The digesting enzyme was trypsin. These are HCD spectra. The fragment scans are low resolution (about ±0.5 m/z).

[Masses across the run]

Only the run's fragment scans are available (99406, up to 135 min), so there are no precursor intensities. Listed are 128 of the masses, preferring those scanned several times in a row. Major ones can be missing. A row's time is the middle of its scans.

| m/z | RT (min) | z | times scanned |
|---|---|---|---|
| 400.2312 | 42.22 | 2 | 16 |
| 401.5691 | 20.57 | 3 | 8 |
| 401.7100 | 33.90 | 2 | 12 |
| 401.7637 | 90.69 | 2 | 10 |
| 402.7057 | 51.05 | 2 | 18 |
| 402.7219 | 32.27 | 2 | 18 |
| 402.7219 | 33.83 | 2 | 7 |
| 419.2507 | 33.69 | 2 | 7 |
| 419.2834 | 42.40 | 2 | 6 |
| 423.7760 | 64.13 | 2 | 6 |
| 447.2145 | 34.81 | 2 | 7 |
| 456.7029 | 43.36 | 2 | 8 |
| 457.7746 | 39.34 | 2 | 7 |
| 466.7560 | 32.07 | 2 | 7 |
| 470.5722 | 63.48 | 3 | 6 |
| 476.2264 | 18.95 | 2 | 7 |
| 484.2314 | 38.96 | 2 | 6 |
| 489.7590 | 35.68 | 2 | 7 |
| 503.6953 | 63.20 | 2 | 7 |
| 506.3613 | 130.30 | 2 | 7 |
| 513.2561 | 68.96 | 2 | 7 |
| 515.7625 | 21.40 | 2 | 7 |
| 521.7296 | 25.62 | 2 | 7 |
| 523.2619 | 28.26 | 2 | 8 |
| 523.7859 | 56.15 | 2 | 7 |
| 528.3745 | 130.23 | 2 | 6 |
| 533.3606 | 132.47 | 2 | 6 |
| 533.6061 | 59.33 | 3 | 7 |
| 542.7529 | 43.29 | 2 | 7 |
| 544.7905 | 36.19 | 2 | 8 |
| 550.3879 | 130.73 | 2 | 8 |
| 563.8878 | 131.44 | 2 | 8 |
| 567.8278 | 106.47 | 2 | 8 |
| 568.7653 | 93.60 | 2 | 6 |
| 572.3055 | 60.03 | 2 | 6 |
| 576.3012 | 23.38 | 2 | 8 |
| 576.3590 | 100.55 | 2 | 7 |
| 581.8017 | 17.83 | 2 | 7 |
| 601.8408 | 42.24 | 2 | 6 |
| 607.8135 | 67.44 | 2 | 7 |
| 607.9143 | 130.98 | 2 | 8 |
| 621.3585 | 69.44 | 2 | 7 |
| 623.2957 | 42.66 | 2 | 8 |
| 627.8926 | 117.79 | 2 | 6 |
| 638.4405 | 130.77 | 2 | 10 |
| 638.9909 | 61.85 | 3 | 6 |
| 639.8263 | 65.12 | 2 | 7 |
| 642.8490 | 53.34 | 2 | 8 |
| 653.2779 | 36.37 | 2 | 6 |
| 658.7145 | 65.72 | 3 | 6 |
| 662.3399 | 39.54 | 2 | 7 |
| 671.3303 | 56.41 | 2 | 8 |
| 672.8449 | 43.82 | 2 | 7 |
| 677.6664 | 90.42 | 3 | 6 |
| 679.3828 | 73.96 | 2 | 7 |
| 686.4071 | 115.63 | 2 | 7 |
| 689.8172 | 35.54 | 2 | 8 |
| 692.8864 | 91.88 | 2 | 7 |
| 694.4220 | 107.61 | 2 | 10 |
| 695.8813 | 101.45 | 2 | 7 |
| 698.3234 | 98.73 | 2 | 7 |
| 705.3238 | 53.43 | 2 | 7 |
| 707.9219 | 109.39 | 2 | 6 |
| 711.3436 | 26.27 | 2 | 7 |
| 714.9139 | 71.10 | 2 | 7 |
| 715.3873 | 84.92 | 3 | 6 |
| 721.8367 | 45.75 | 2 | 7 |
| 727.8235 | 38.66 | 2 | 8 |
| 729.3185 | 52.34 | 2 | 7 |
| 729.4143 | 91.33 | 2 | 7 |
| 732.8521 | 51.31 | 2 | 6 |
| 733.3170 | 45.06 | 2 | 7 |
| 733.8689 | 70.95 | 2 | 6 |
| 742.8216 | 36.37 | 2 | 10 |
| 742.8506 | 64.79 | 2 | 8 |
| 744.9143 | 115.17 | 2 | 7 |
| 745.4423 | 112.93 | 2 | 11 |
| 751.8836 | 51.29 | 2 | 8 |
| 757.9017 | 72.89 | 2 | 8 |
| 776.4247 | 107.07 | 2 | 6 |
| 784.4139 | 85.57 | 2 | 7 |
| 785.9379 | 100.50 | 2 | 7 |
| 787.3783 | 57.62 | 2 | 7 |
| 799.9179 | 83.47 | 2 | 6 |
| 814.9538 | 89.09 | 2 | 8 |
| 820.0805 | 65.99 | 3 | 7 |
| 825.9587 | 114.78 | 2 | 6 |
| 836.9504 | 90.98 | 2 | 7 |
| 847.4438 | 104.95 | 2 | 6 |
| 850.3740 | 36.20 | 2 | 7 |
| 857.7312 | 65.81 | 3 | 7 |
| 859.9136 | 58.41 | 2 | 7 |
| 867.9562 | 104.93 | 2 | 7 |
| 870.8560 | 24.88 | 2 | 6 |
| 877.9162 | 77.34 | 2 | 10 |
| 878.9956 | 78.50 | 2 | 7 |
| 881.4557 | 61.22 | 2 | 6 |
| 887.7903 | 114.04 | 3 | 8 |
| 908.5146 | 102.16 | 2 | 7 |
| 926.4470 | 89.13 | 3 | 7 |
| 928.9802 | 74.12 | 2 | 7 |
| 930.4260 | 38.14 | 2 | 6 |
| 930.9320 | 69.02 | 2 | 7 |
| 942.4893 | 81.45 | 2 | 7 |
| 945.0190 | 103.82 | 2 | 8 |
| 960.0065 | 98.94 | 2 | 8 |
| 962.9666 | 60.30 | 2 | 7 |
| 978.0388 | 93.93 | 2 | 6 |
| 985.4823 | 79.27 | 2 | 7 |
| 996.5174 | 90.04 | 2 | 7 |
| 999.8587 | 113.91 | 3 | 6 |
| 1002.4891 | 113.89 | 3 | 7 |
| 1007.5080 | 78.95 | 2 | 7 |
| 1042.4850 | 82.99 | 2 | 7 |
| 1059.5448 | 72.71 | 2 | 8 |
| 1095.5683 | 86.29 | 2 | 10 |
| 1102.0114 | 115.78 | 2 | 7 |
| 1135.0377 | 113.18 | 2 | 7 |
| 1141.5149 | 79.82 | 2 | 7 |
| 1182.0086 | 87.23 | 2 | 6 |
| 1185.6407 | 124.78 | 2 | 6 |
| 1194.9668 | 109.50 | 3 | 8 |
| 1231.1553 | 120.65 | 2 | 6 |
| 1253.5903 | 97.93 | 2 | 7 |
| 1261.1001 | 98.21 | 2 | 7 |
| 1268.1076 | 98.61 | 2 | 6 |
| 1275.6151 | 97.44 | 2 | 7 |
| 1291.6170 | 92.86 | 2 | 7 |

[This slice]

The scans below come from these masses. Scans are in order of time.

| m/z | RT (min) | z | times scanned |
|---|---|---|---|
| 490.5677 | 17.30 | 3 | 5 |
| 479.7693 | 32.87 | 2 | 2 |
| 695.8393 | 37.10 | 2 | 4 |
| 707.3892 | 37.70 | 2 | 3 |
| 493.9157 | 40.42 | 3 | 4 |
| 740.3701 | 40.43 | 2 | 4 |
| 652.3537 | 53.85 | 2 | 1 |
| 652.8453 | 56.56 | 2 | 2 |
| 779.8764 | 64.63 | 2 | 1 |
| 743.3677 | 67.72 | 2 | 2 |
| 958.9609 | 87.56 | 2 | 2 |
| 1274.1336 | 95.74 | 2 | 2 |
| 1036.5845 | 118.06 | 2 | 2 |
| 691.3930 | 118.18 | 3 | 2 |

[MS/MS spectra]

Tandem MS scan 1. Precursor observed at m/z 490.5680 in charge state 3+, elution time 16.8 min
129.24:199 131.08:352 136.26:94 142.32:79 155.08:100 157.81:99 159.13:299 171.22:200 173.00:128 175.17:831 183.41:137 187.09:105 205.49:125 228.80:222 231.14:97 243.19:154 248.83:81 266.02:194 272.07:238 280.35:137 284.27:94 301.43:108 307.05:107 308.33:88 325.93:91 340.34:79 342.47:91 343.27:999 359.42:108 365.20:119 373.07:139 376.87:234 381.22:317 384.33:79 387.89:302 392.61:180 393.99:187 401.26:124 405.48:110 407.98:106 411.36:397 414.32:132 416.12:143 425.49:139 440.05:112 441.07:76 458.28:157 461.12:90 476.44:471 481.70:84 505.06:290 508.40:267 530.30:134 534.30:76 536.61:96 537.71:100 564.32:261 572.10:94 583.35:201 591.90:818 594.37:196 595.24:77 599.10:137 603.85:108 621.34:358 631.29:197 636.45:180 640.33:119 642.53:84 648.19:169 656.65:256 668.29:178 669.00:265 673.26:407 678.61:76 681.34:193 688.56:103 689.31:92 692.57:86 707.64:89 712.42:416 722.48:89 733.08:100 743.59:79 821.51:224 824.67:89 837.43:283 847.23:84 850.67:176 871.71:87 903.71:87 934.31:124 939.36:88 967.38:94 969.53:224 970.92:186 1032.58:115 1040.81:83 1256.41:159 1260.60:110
Likeliest peptide: SAEGRPNHYDPAR
Estimated confidence: 0.99
Assignments:
343.27,y3
175.17,y1
591.90,y10²⁺
476.44,y8-H2O²⁺
712.42,b7
621.34,y5
131.08,a2
159.13,b2
564.32,b10²⁺
656.65,y11²⁺
969.53,y8
458.28,y4
425.49,b8²⁺
136.26,imm Y

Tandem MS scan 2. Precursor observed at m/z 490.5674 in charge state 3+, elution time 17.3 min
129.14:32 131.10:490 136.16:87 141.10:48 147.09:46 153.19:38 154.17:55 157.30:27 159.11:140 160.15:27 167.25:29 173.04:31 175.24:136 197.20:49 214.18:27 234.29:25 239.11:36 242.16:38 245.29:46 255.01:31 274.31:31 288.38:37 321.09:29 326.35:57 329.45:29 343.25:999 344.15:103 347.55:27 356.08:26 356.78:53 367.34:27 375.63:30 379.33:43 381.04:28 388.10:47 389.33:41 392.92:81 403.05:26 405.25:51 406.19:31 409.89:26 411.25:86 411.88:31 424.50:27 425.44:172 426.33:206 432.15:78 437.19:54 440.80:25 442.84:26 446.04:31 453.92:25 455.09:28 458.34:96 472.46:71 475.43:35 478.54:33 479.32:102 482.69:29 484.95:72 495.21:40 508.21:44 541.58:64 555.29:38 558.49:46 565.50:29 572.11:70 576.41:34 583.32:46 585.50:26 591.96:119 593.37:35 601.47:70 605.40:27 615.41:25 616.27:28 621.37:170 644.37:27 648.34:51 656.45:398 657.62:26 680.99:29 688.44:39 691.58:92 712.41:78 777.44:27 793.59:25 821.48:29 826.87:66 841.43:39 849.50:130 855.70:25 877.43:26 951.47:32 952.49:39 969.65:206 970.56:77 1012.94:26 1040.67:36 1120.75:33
The same precursor as scan 1. Recurring here: that scan's b8²⁺, y1, y3, y4, y5, y8, y10²⁺ and y11²⁺.
Likeliest peptide: SAEGRPNHYDPAR
Estimated confidence: 0.99
Assignments:
343.25,y3
131.10,a2
656.45,y11²⁺
969.65,y8
425.44,b8²⁺
621.37,y5
159.11,b2
175.24,y1
849.50,b8
591.96,y10²⁺
458.34,y4
136.16,imm Y
712.41,b7
970.56,y8 isotope
356.78,b7²⁺
141.10,b2-H2O

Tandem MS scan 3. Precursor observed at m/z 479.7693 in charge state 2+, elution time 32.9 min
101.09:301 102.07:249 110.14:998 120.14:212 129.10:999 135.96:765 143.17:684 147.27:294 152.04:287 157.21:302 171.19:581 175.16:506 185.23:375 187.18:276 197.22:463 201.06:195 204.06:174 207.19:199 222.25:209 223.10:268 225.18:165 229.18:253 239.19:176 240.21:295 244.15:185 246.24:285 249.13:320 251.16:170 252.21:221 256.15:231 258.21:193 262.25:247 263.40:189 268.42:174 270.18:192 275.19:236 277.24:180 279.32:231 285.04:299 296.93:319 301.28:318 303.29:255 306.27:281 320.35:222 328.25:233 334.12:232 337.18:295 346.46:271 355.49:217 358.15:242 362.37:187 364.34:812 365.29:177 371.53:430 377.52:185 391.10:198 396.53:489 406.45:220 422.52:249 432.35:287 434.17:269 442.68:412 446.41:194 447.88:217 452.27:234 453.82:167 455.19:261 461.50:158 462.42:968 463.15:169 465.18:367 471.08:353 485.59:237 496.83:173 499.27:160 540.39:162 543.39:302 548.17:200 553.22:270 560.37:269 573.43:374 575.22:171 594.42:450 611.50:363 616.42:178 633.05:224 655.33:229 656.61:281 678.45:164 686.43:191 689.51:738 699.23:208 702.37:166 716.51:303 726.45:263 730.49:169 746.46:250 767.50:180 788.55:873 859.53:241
Likeliest peptide: VGLEGAEKR
Estimated confidence: 0.90
Assignments:
129.10,a2
689.51,y6
175.16,y1
471.08,parent-H2O²⁺
157.21,b2
432.35,y3
560.37,y5
303.29,y2
859.53,y8
252.21,b3-H2O or y4²⁺
270.18,b3
767.50,b8-NH3

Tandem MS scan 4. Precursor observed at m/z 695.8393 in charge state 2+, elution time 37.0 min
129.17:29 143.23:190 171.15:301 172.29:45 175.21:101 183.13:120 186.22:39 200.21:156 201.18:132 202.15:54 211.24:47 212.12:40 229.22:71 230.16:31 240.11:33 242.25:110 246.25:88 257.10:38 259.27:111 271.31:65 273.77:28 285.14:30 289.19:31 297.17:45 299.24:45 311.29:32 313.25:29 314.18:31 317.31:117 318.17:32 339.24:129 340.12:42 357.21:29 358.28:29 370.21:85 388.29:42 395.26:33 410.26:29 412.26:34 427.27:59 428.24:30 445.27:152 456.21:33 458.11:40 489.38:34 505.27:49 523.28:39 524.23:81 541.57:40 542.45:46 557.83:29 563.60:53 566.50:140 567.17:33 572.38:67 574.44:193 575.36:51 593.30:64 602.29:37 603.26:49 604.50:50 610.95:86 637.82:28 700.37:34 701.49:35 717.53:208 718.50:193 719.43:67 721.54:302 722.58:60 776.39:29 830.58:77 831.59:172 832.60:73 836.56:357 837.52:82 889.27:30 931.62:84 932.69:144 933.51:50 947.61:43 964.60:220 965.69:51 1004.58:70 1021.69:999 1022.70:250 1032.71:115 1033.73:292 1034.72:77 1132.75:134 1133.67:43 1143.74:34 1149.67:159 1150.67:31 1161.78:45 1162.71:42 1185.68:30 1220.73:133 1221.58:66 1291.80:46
Likeliest peptide: VAAQGQDFEQAAR
Estimated confidence: 0.99
Assignments:
1021.69,y9
836.56,y7
721.54,y6
171.15,b2
1022.70,y9 isotope
964.60,y8
574.44,y5
143.23,a2
1149.67,y10
445.27,y4
566.50,y10-H2O²⁺
1220.73,y11
317.31,y3
242.25,b3
175.21,y1
246.25,y2
610.95,y11²⁺
370.21,b4
837.52,y7 isotope
229.22,y2-NH3
1004.58,y9-NH3
1221.58,y11 isotope
722.58,y6 isotope
427.27,b5
965.69,y8 isotope
1291.80,y12
947.61,y8-NH3
1150.67,y10 isotope
410.26,b5-NH3

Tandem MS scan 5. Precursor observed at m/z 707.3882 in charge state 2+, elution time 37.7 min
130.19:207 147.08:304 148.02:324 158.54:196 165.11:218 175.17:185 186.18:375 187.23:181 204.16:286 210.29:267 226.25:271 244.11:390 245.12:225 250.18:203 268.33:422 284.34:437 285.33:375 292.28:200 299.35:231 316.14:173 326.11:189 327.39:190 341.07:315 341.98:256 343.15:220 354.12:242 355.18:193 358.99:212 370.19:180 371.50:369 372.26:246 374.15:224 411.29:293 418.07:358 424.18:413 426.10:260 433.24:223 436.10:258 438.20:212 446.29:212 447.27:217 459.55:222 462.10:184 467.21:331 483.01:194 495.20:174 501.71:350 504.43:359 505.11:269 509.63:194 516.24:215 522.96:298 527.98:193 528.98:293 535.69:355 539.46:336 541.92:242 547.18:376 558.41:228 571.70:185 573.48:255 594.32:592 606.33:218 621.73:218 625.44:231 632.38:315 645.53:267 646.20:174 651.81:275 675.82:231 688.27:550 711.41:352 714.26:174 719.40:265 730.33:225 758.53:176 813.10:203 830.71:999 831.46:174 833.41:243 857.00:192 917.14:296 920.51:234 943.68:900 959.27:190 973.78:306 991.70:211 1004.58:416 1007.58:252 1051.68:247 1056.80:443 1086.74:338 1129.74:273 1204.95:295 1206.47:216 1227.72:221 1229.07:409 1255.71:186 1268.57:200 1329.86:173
Likeliest peptide: GQVSVITPQGQATK
Estimated confidence: 0.99
Assignments:
830.71,y8
943.68,y9
268.33,b3-NH3
186.18,b2
504.43,y5
632.38,y6
1129.74,y11
447.27,y4
130.19,y1-NH3

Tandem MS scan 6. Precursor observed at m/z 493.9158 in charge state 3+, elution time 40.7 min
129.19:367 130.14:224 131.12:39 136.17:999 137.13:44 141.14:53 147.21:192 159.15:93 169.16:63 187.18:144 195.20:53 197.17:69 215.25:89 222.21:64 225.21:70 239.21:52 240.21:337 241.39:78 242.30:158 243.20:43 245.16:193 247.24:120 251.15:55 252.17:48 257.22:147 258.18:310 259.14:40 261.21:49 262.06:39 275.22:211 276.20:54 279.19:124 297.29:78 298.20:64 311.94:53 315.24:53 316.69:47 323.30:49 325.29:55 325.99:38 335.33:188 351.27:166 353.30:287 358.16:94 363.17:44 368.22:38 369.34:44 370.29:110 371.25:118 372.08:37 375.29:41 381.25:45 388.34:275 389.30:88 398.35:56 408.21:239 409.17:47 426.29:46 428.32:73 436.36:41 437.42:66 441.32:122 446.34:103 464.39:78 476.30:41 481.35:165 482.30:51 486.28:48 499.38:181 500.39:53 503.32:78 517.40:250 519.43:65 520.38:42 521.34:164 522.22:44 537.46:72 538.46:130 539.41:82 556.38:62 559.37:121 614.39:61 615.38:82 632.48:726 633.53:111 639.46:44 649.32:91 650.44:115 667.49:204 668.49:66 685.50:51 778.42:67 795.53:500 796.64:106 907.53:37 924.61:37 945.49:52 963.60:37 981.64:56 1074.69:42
Likeliest peptide: EKLQGEYDELQK
Estimated confidence: 0.99
Assignments:
136.17,imm Y
632.48,y5
795.53,y6
129.19,y1-H2O
240.21,b2-H2O
258.18,b2
353.30,b3-H2O
388.34,y3
517.40,y4
275.22,y2
147.21,y1
499.38,b4
481.35,b4-H2O
257.22,y2-H2O
371.25,b3
633.53,y5 isotope
370.29,y3-H2O
796.64,y6 isotope
389.30,y3 isotope
615.38,y5-NH3
556.38,b5
614.39,y5-H2O
398.35,y6²⁺
981.64,y8
945.49,b8-H2O
685.50,b6
482.30,b4-H2O isotope
924.61,y7
372.08,b3 isotope

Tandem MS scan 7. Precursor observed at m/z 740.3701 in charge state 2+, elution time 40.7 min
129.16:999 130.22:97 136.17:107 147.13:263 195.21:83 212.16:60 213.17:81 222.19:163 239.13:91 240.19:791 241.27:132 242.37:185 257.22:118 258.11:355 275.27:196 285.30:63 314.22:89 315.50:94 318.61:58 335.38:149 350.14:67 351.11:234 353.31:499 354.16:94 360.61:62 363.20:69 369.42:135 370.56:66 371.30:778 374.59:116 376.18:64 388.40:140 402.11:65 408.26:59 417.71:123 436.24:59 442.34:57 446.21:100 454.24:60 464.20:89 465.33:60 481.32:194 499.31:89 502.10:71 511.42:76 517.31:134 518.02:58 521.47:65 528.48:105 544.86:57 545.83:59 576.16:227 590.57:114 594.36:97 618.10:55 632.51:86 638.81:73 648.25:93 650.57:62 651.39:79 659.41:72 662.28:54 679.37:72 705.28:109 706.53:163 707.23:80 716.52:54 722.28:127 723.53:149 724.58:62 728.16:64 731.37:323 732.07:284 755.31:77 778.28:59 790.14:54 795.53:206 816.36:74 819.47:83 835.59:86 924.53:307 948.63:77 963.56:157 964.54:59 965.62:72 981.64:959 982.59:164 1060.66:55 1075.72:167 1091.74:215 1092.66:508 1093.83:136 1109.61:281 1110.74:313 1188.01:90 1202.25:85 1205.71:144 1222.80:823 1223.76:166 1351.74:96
Same neutral mass as scan 6, in a different charge state and at about the same time. Recurring here: that scan's y1, y2, y3, y4, y5, y6, y7 and y8.
Likeliest peptide: EKLQGEYDELQK
Estimated confidence: 0.99
Assignments:
129.16,y1-H2O
981.64,y8
1222.80,y10
240.19,b2-H2O
371.30,b3
1092.66,b9
353.31,b3-H2O
258.11,b2
731.37,parent-H2O²⁺
924.53,y7
1109.61,y9
147.13,y1
795.53,y6
275.27,y2
481.32,b4-H2O
1223.76,y10 isotope
982.59,y8 isotope
963.56,b8
1205.71,b10
388.40,y3
1093.83,b9 isotope
517.31,y4
257.22,y2-H2O
136.17,imm Y
528.48,a5
499.31,b4
632.51,y5

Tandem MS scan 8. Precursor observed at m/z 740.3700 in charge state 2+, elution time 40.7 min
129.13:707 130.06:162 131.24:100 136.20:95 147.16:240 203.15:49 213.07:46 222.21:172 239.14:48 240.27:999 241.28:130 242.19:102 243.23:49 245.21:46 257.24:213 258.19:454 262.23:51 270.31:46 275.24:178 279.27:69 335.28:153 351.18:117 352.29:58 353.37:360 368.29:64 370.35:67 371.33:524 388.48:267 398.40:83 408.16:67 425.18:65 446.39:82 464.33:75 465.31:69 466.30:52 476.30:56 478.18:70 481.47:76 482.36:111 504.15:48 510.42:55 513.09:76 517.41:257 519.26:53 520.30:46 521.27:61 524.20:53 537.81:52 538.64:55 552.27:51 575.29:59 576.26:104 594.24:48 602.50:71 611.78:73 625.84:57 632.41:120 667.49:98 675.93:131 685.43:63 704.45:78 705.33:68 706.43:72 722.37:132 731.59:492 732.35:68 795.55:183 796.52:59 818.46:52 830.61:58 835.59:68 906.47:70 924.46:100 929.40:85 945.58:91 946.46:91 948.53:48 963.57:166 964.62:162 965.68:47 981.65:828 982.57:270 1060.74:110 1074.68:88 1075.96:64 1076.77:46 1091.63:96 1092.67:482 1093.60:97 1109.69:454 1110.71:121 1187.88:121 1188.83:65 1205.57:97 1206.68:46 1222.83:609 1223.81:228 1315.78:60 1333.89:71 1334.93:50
The same neutral mass as scan 6, at another charge and at about the same time. Shared peaks include that scan's y2, y3, y4, y5, y6, y6²⁺, y7 and y8.
Likeliest peptide: EKLQGEYDELQK
Estimated confidence: 0.99
Assignments:
240.27,b2-H2O
981.65,y8
129.13,y1-H2O
1222.83,y10
371.33,b3
731.59,parent-H2O²⁺
1092.67,b9
258.19,b2
1109.69,y9
353.37,b3-H2O
982.57,y8 isotope
388.48,y3
517.41,y4
147.16,y1
1223.81,y10 isotope
257.24,y2-H2O
795.55,y6
275.24,y2
963.57,b8
675.93,y11²⁺
1110.71,y9 isotope
632.41,y5
924.46,y7
667.49,b6-H2O or b11²⁺
1205.57,b10
1093.60,b9 isotope
1091.63,y9-H2O
136.20,imm Y
946.46,b8-NH3
945.58,b8-H2O
1074.68,b9-H2O
398.40,y6²⁺
481.47,b4-H2O
906.47,y7-H2O
370.35,y3-H2O
685.43,b6
1315.78,b11-H2O
796.52,y6 isotope
830.61,b7-H2O
1206.68,b10 isotope

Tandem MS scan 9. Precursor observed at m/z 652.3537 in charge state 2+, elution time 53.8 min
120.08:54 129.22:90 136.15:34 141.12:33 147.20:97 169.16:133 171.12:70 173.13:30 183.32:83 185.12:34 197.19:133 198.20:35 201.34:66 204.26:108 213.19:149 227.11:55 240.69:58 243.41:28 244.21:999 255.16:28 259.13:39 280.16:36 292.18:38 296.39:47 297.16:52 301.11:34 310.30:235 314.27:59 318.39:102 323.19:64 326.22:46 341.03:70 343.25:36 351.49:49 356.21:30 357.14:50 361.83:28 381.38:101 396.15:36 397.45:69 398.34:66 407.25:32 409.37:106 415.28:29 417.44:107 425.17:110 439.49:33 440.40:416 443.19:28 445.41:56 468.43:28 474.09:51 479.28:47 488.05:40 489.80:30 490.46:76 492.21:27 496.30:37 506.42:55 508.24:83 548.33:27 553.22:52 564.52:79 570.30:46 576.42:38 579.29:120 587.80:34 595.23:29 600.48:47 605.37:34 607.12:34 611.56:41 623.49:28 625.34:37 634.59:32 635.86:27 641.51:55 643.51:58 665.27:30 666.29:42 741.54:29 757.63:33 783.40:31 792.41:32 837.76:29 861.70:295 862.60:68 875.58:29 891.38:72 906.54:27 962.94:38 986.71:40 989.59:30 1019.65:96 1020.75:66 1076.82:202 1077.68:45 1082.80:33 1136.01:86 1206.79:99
Likeliest peptide: AGVGGTPTVFVNGK
Estimated confidence: 0.99
Assignments:
861.70,y8
1076.82,y11
204.26,y2
417.44,y4
318.39,y3
147.20,y1
1019.65,y10
129.22,b2
564.52,y5
862.60,y8 isotope
1020.75,y10 isotope
314.27,a5
641.51,b8
1077.68,y11 isotope
986.71,b11
1082.80,b12-H2O
623.49,b8-H2O

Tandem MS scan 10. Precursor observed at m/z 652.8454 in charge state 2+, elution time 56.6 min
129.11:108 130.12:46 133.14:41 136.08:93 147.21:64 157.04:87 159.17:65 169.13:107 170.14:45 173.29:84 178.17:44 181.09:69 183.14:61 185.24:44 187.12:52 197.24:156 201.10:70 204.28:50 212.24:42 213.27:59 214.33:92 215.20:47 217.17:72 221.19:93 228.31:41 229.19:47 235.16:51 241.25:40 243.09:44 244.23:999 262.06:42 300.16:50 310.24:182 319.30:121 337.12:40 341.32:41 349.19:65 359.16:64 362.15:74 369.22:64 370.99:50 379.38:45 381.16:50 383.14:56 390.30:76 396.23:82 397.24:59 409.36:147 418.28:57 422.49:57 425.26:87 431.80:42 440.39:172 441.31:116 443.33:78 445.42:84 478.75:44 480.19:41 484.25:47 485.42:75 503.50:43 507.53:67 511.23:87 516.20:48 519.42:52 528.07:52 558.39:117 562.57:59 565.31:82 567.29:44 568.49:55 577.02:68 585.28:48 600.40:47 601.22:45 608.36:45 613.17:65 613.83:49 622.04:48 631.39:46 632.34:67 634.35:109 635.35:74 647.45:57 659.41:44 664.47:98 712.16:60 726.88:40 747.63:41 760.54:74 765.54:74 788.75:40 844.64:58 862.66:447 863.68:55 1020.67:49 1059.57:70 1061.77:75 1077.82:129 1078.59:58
Relative to scan 9, the neutral mass is about 0.98 Da heavier. Shared peaks include that scan's b2, y1 and y2.
Likeliest peptide: AGVGGTPTVFVN(+0.98)GK
Estimated confidence: 0.98
Assignments:
862.66,y8
1077.82,y11
319.30,y3
129.11,b2
664.47,y6
511.23,y10²⁺
425.26,b6-H2O
565.31,y5
443.33,b6
765.54,y7
147.21,y1
844.64,y8-H2O
418.28,y4
647.45,y6-NH3
863.68,y8 isotope
204.28,y2
1020.67,y10
228.31,b3

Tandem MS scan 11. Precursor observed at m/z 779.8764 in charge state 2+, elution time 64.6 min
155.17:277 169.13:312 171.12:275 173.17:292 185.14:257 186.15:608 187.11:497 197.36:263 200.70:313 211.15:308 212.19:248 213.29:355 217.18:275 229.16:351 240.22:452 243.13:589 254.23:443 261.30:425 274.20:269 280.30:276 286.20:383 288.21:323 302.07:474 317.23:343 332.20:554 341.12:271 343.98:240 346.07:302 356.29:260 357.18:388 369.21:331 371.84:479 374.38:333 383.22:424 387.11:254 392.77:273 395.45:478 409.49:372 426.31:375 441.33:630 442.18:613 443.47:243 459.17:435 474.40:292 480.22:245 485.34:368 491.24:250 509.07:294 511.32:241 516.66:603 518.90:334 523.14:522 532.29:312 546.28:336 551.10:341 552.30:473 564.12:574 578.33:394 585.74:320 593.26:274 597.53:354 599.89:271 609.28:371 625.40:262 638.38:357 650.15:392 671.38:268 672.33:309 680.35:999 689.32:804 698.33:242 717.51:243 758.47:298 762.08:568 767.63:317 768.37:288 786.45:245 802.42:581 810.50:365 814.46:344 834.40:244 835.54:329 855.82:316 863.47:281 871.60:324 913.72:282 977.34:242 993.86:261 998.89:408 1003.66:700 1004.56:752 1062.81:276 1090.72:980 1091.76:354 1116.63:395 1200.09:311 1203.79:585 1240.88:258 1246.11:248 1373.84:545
Likeliest peptide: NAGAEISNLDDLGNR
Estimated confidence: 0.99
Assignments:
689.32,y6
1003.66,y9
186.15,b2
243.13,b3
802.42,y7
1373.84,y13
459.17,y4 or y8²⁺
1116.63,y10
169.13,b2-NH3
346.07,y3
392.77,y7-H2O²⁺
671.38,y6-H2O
625.40,b7-H2O

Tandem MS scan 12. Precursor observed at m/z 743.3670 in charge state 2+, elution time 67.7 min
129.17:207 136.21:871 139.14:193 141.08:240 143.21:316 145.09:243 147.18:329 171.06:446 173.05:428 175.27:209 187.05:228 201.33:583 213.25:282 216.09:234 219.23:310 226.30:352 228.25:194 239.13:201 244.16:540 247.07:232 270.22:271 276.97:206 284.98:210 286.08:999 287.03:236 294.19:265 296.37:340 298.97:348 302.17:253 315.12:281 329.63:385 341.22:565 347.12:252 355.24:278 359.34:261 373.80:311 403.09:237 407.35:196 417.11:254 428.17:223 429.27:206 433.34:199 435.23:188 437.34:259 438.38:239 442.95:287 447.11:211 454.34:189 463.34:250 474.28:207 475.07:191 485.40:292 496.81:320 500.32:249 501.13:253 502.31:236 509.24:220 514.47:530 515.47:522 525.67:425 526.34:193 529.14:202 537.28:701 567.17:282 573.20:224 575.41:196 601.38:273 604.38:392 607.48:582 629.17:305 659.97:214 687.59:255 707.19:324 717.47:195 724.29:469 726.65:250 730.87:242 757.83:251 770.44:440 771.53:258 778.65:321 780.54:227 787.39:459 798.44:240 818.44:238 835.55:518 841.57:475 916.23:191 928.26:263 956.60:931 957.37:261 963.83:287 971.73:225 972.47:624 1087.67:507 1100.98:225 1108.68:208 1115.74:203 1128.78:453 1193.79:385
Likeliest peptide: GIDMLDAPVSGGEPK
Estimated confidence: 0.90
Assignments:
286.08,b3
956.60,y10
244.16,y2
841.57,y9
171.06,b2
770.44,y8
147.18,y1
143.21,a2
355.24,y3-H2O
771.53,y8 isotope
417.11,b4
129.17,y1-H2O

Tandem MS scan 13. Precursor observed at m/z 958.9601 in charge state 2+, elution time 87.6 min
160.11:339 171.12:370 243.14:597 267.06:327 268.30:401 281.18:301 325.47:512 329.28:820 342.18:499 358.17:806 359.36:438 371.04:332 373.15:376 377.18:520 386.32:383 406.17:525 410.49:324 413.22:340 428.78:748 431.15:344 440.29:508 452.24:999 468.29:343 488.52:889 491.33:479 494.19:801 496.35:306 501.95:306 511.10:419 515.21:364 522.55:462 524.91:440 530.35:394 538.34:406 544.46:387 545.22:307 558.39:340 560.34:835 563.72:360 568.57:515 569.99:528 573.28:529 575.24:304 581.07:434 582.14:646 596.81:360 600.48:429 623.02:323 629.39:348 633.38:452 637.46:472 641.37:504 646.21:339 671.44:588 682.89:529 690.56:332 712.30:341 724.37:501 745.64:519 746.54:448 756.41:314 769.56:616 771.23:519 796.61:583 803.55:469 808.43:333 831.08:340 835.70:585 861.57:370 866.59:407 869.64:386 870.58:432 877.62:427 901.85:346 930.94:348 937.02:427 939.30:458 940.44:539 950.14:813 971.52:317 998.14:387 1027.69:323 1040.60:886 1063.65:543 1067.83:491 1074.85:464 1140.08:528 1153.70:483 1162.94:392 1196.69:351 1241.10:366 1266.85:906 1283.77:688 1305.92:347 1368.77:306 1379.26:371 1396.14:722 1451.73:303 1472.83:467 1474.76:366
Likeliest peptide: AGETYELLEDGTSVGTFK
Estimated confidence: 0.90
Assignments:
1266.85,y12
1040.60,y10
950.14,parent-H2O²⁺
796.61,y8
1153.70,y11
633.38,b6-H2O
877.62,b8

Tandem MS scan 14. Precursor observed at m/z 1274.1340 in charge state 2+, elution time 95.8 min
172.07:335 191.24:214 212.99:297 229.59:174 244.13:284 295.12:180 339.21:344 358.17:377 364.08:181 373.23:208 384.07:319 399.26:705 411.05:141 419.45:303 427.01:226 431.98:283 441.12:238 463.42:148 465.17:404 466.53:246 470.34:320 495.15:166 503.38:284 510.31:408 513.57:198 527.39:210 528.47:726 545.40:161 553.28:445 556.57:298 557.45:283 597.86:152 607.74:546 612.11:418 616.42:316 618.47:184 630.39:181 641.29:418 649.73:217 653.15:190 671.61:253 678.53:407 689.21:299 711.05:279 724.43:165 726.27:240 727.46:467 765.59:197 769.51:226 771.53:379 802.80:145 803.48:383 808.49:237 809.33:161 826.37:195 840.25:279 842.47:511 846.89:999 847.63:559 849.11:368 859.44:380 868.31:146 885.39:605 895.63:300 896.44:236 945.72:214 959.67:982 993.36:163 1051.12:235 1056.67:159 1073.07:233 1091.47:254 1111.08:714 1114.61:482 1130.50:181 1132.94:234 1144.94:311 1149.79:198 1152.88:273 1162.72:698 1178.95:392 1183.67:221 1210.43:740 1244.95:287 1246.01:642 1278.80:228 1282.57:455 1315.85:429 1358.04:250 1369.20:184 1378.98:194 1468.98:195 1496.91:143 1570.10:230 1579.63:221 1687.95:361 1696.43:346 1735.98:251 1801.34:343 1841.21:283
Likeliest peptide: QEGETSNLDDAAATALLPATSLTTR selected as M+1
Estimated confidence: 0.85
Assignments:
959.67,y9
842.47,b8-NH3
1315.85,y13
678.53,y6
859.44,b8
1687.95,y17
1244.95,y12
527.39,b5-H2O
545.40,b5

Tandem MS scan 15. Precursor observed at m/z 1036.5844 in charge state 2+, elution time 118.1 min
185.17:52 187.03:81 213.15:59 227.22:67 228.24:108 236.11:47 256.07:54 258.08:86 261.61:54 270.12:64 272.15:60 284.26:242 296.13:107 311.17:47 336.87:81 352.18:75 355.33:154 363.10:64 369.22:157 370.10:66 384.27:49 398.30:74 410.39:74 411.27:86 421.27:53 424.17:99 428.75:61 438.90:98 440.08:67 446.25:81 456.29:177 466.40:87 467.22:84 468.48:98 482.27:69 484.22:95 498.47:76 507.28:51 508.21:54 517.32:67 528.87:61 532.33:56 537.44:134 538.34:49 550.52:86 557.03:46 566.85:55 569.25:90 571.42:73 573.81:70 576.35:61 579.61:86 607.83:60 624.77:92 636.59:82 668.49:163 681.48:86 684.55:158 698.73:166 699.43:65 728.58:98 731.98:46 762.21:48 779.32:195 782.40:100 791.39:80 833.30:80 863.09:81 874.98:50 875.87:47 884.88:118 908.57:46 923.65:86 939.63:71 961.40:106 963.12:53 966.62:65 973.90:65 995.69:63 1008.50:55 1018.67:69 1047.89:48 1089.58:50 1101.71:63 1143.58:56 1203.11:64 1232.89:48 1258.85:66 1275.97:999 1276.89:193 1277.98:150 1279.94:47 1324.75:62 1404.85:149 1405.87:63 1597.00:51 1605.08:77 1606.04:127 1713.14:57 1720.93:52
Likeliest peptide: VLALASLEPLNLDQITSFK
Estimated confidence: 0.90
Assignments:
1275.97,y11
284.26,b3
1276.89,y11 isotope
668.49,b7
1404.85,y12
537.44,b6-H2O
468.48,b5
1605.08,y14
482.27,y4
1258.85,y11-NH3
1405.87,y12 isotope
213.15,b2
185.17,a2
538.34,b6-H2O isotope

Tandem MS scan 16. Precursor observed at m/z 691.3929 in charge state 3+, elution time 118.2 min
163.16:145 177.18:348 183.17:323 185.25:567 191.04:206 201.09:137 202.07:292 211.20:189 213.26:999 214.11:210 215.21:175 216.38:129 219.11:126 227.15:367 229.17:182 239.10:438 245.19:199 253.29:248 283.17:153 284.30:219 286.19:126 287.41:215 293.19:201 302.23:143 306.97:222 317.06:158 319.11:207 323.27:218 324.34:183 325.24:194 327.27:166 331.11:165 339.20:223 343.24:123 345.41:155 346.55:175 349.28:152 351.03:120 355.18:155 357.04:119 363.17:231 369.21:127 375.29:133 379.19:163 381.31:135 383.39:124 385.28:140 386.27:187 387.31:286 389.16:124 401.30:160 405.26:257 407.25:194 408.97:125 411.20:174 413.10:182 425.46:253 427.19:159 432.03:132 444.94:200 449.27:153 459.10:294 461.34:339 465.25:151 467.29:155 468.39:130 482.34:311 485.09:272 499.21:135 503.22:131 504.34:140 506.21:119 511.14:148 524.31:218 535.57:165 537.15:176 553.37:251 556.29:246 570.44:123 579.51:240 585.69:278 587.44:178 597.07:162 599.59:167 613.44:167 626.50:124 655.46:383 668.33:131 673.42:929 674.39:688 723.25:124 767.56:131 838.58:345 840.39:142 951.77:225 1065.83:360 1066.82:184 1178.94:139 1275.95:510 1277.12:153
The same neutral mass as scan 15, at another charge and at about the same time. Shared peaks include scan 15's b2, b3, y4 and y11.
Likeliest peptide: VLALASLEPLNLDQITSFK
Estimated confidence: 0.99
Assignments:
213.26,b2
185.25,a2
1275.95,y11
1065.83,y9
838.58,y7
482.34,y4
951.77,y8
284.30,b3
1066.82,y9 isotope
1277.12,y11 isotope
504.34,b10²⁺
1178.94,y10
381.31,y3

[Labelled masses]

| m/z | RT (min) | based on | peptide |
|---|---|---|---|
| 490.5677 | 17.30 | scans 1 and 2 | SAEGRPNHYDPAR |
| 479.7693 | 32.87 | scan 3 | VGLEGAEKR |
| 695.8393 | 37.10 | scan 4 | VAAQGQDFEQAAR |
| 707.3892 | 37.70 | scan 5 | GQVSVITPQGQATK |
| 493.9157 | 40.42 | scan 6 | EKLQGEYDELQK |
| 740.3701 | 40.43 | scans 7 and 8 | EKLQGEYDELQK |
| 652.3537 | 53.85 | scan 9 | AGVGGTPTVFVNGK |
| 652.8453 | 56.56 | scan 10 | AGVGGTPTVFVN(+0.98)GK |
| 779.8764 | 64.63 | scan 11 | NAGAEISNLDDLGNR |
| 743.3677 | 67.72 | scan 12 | GIDMLDAPVSGGEPK |
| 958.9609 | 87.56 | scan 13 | AGETYELLEDGTSVGTFK |
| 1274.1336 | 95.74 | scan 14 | QEGETSNLDDAAATALLPATSLTTR selected as M+1 |
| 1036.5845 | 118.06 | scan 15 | VLALASLEPLNLDQITSFK |
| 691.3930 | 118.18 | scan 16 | VLALASLEPLNLDQITSFK |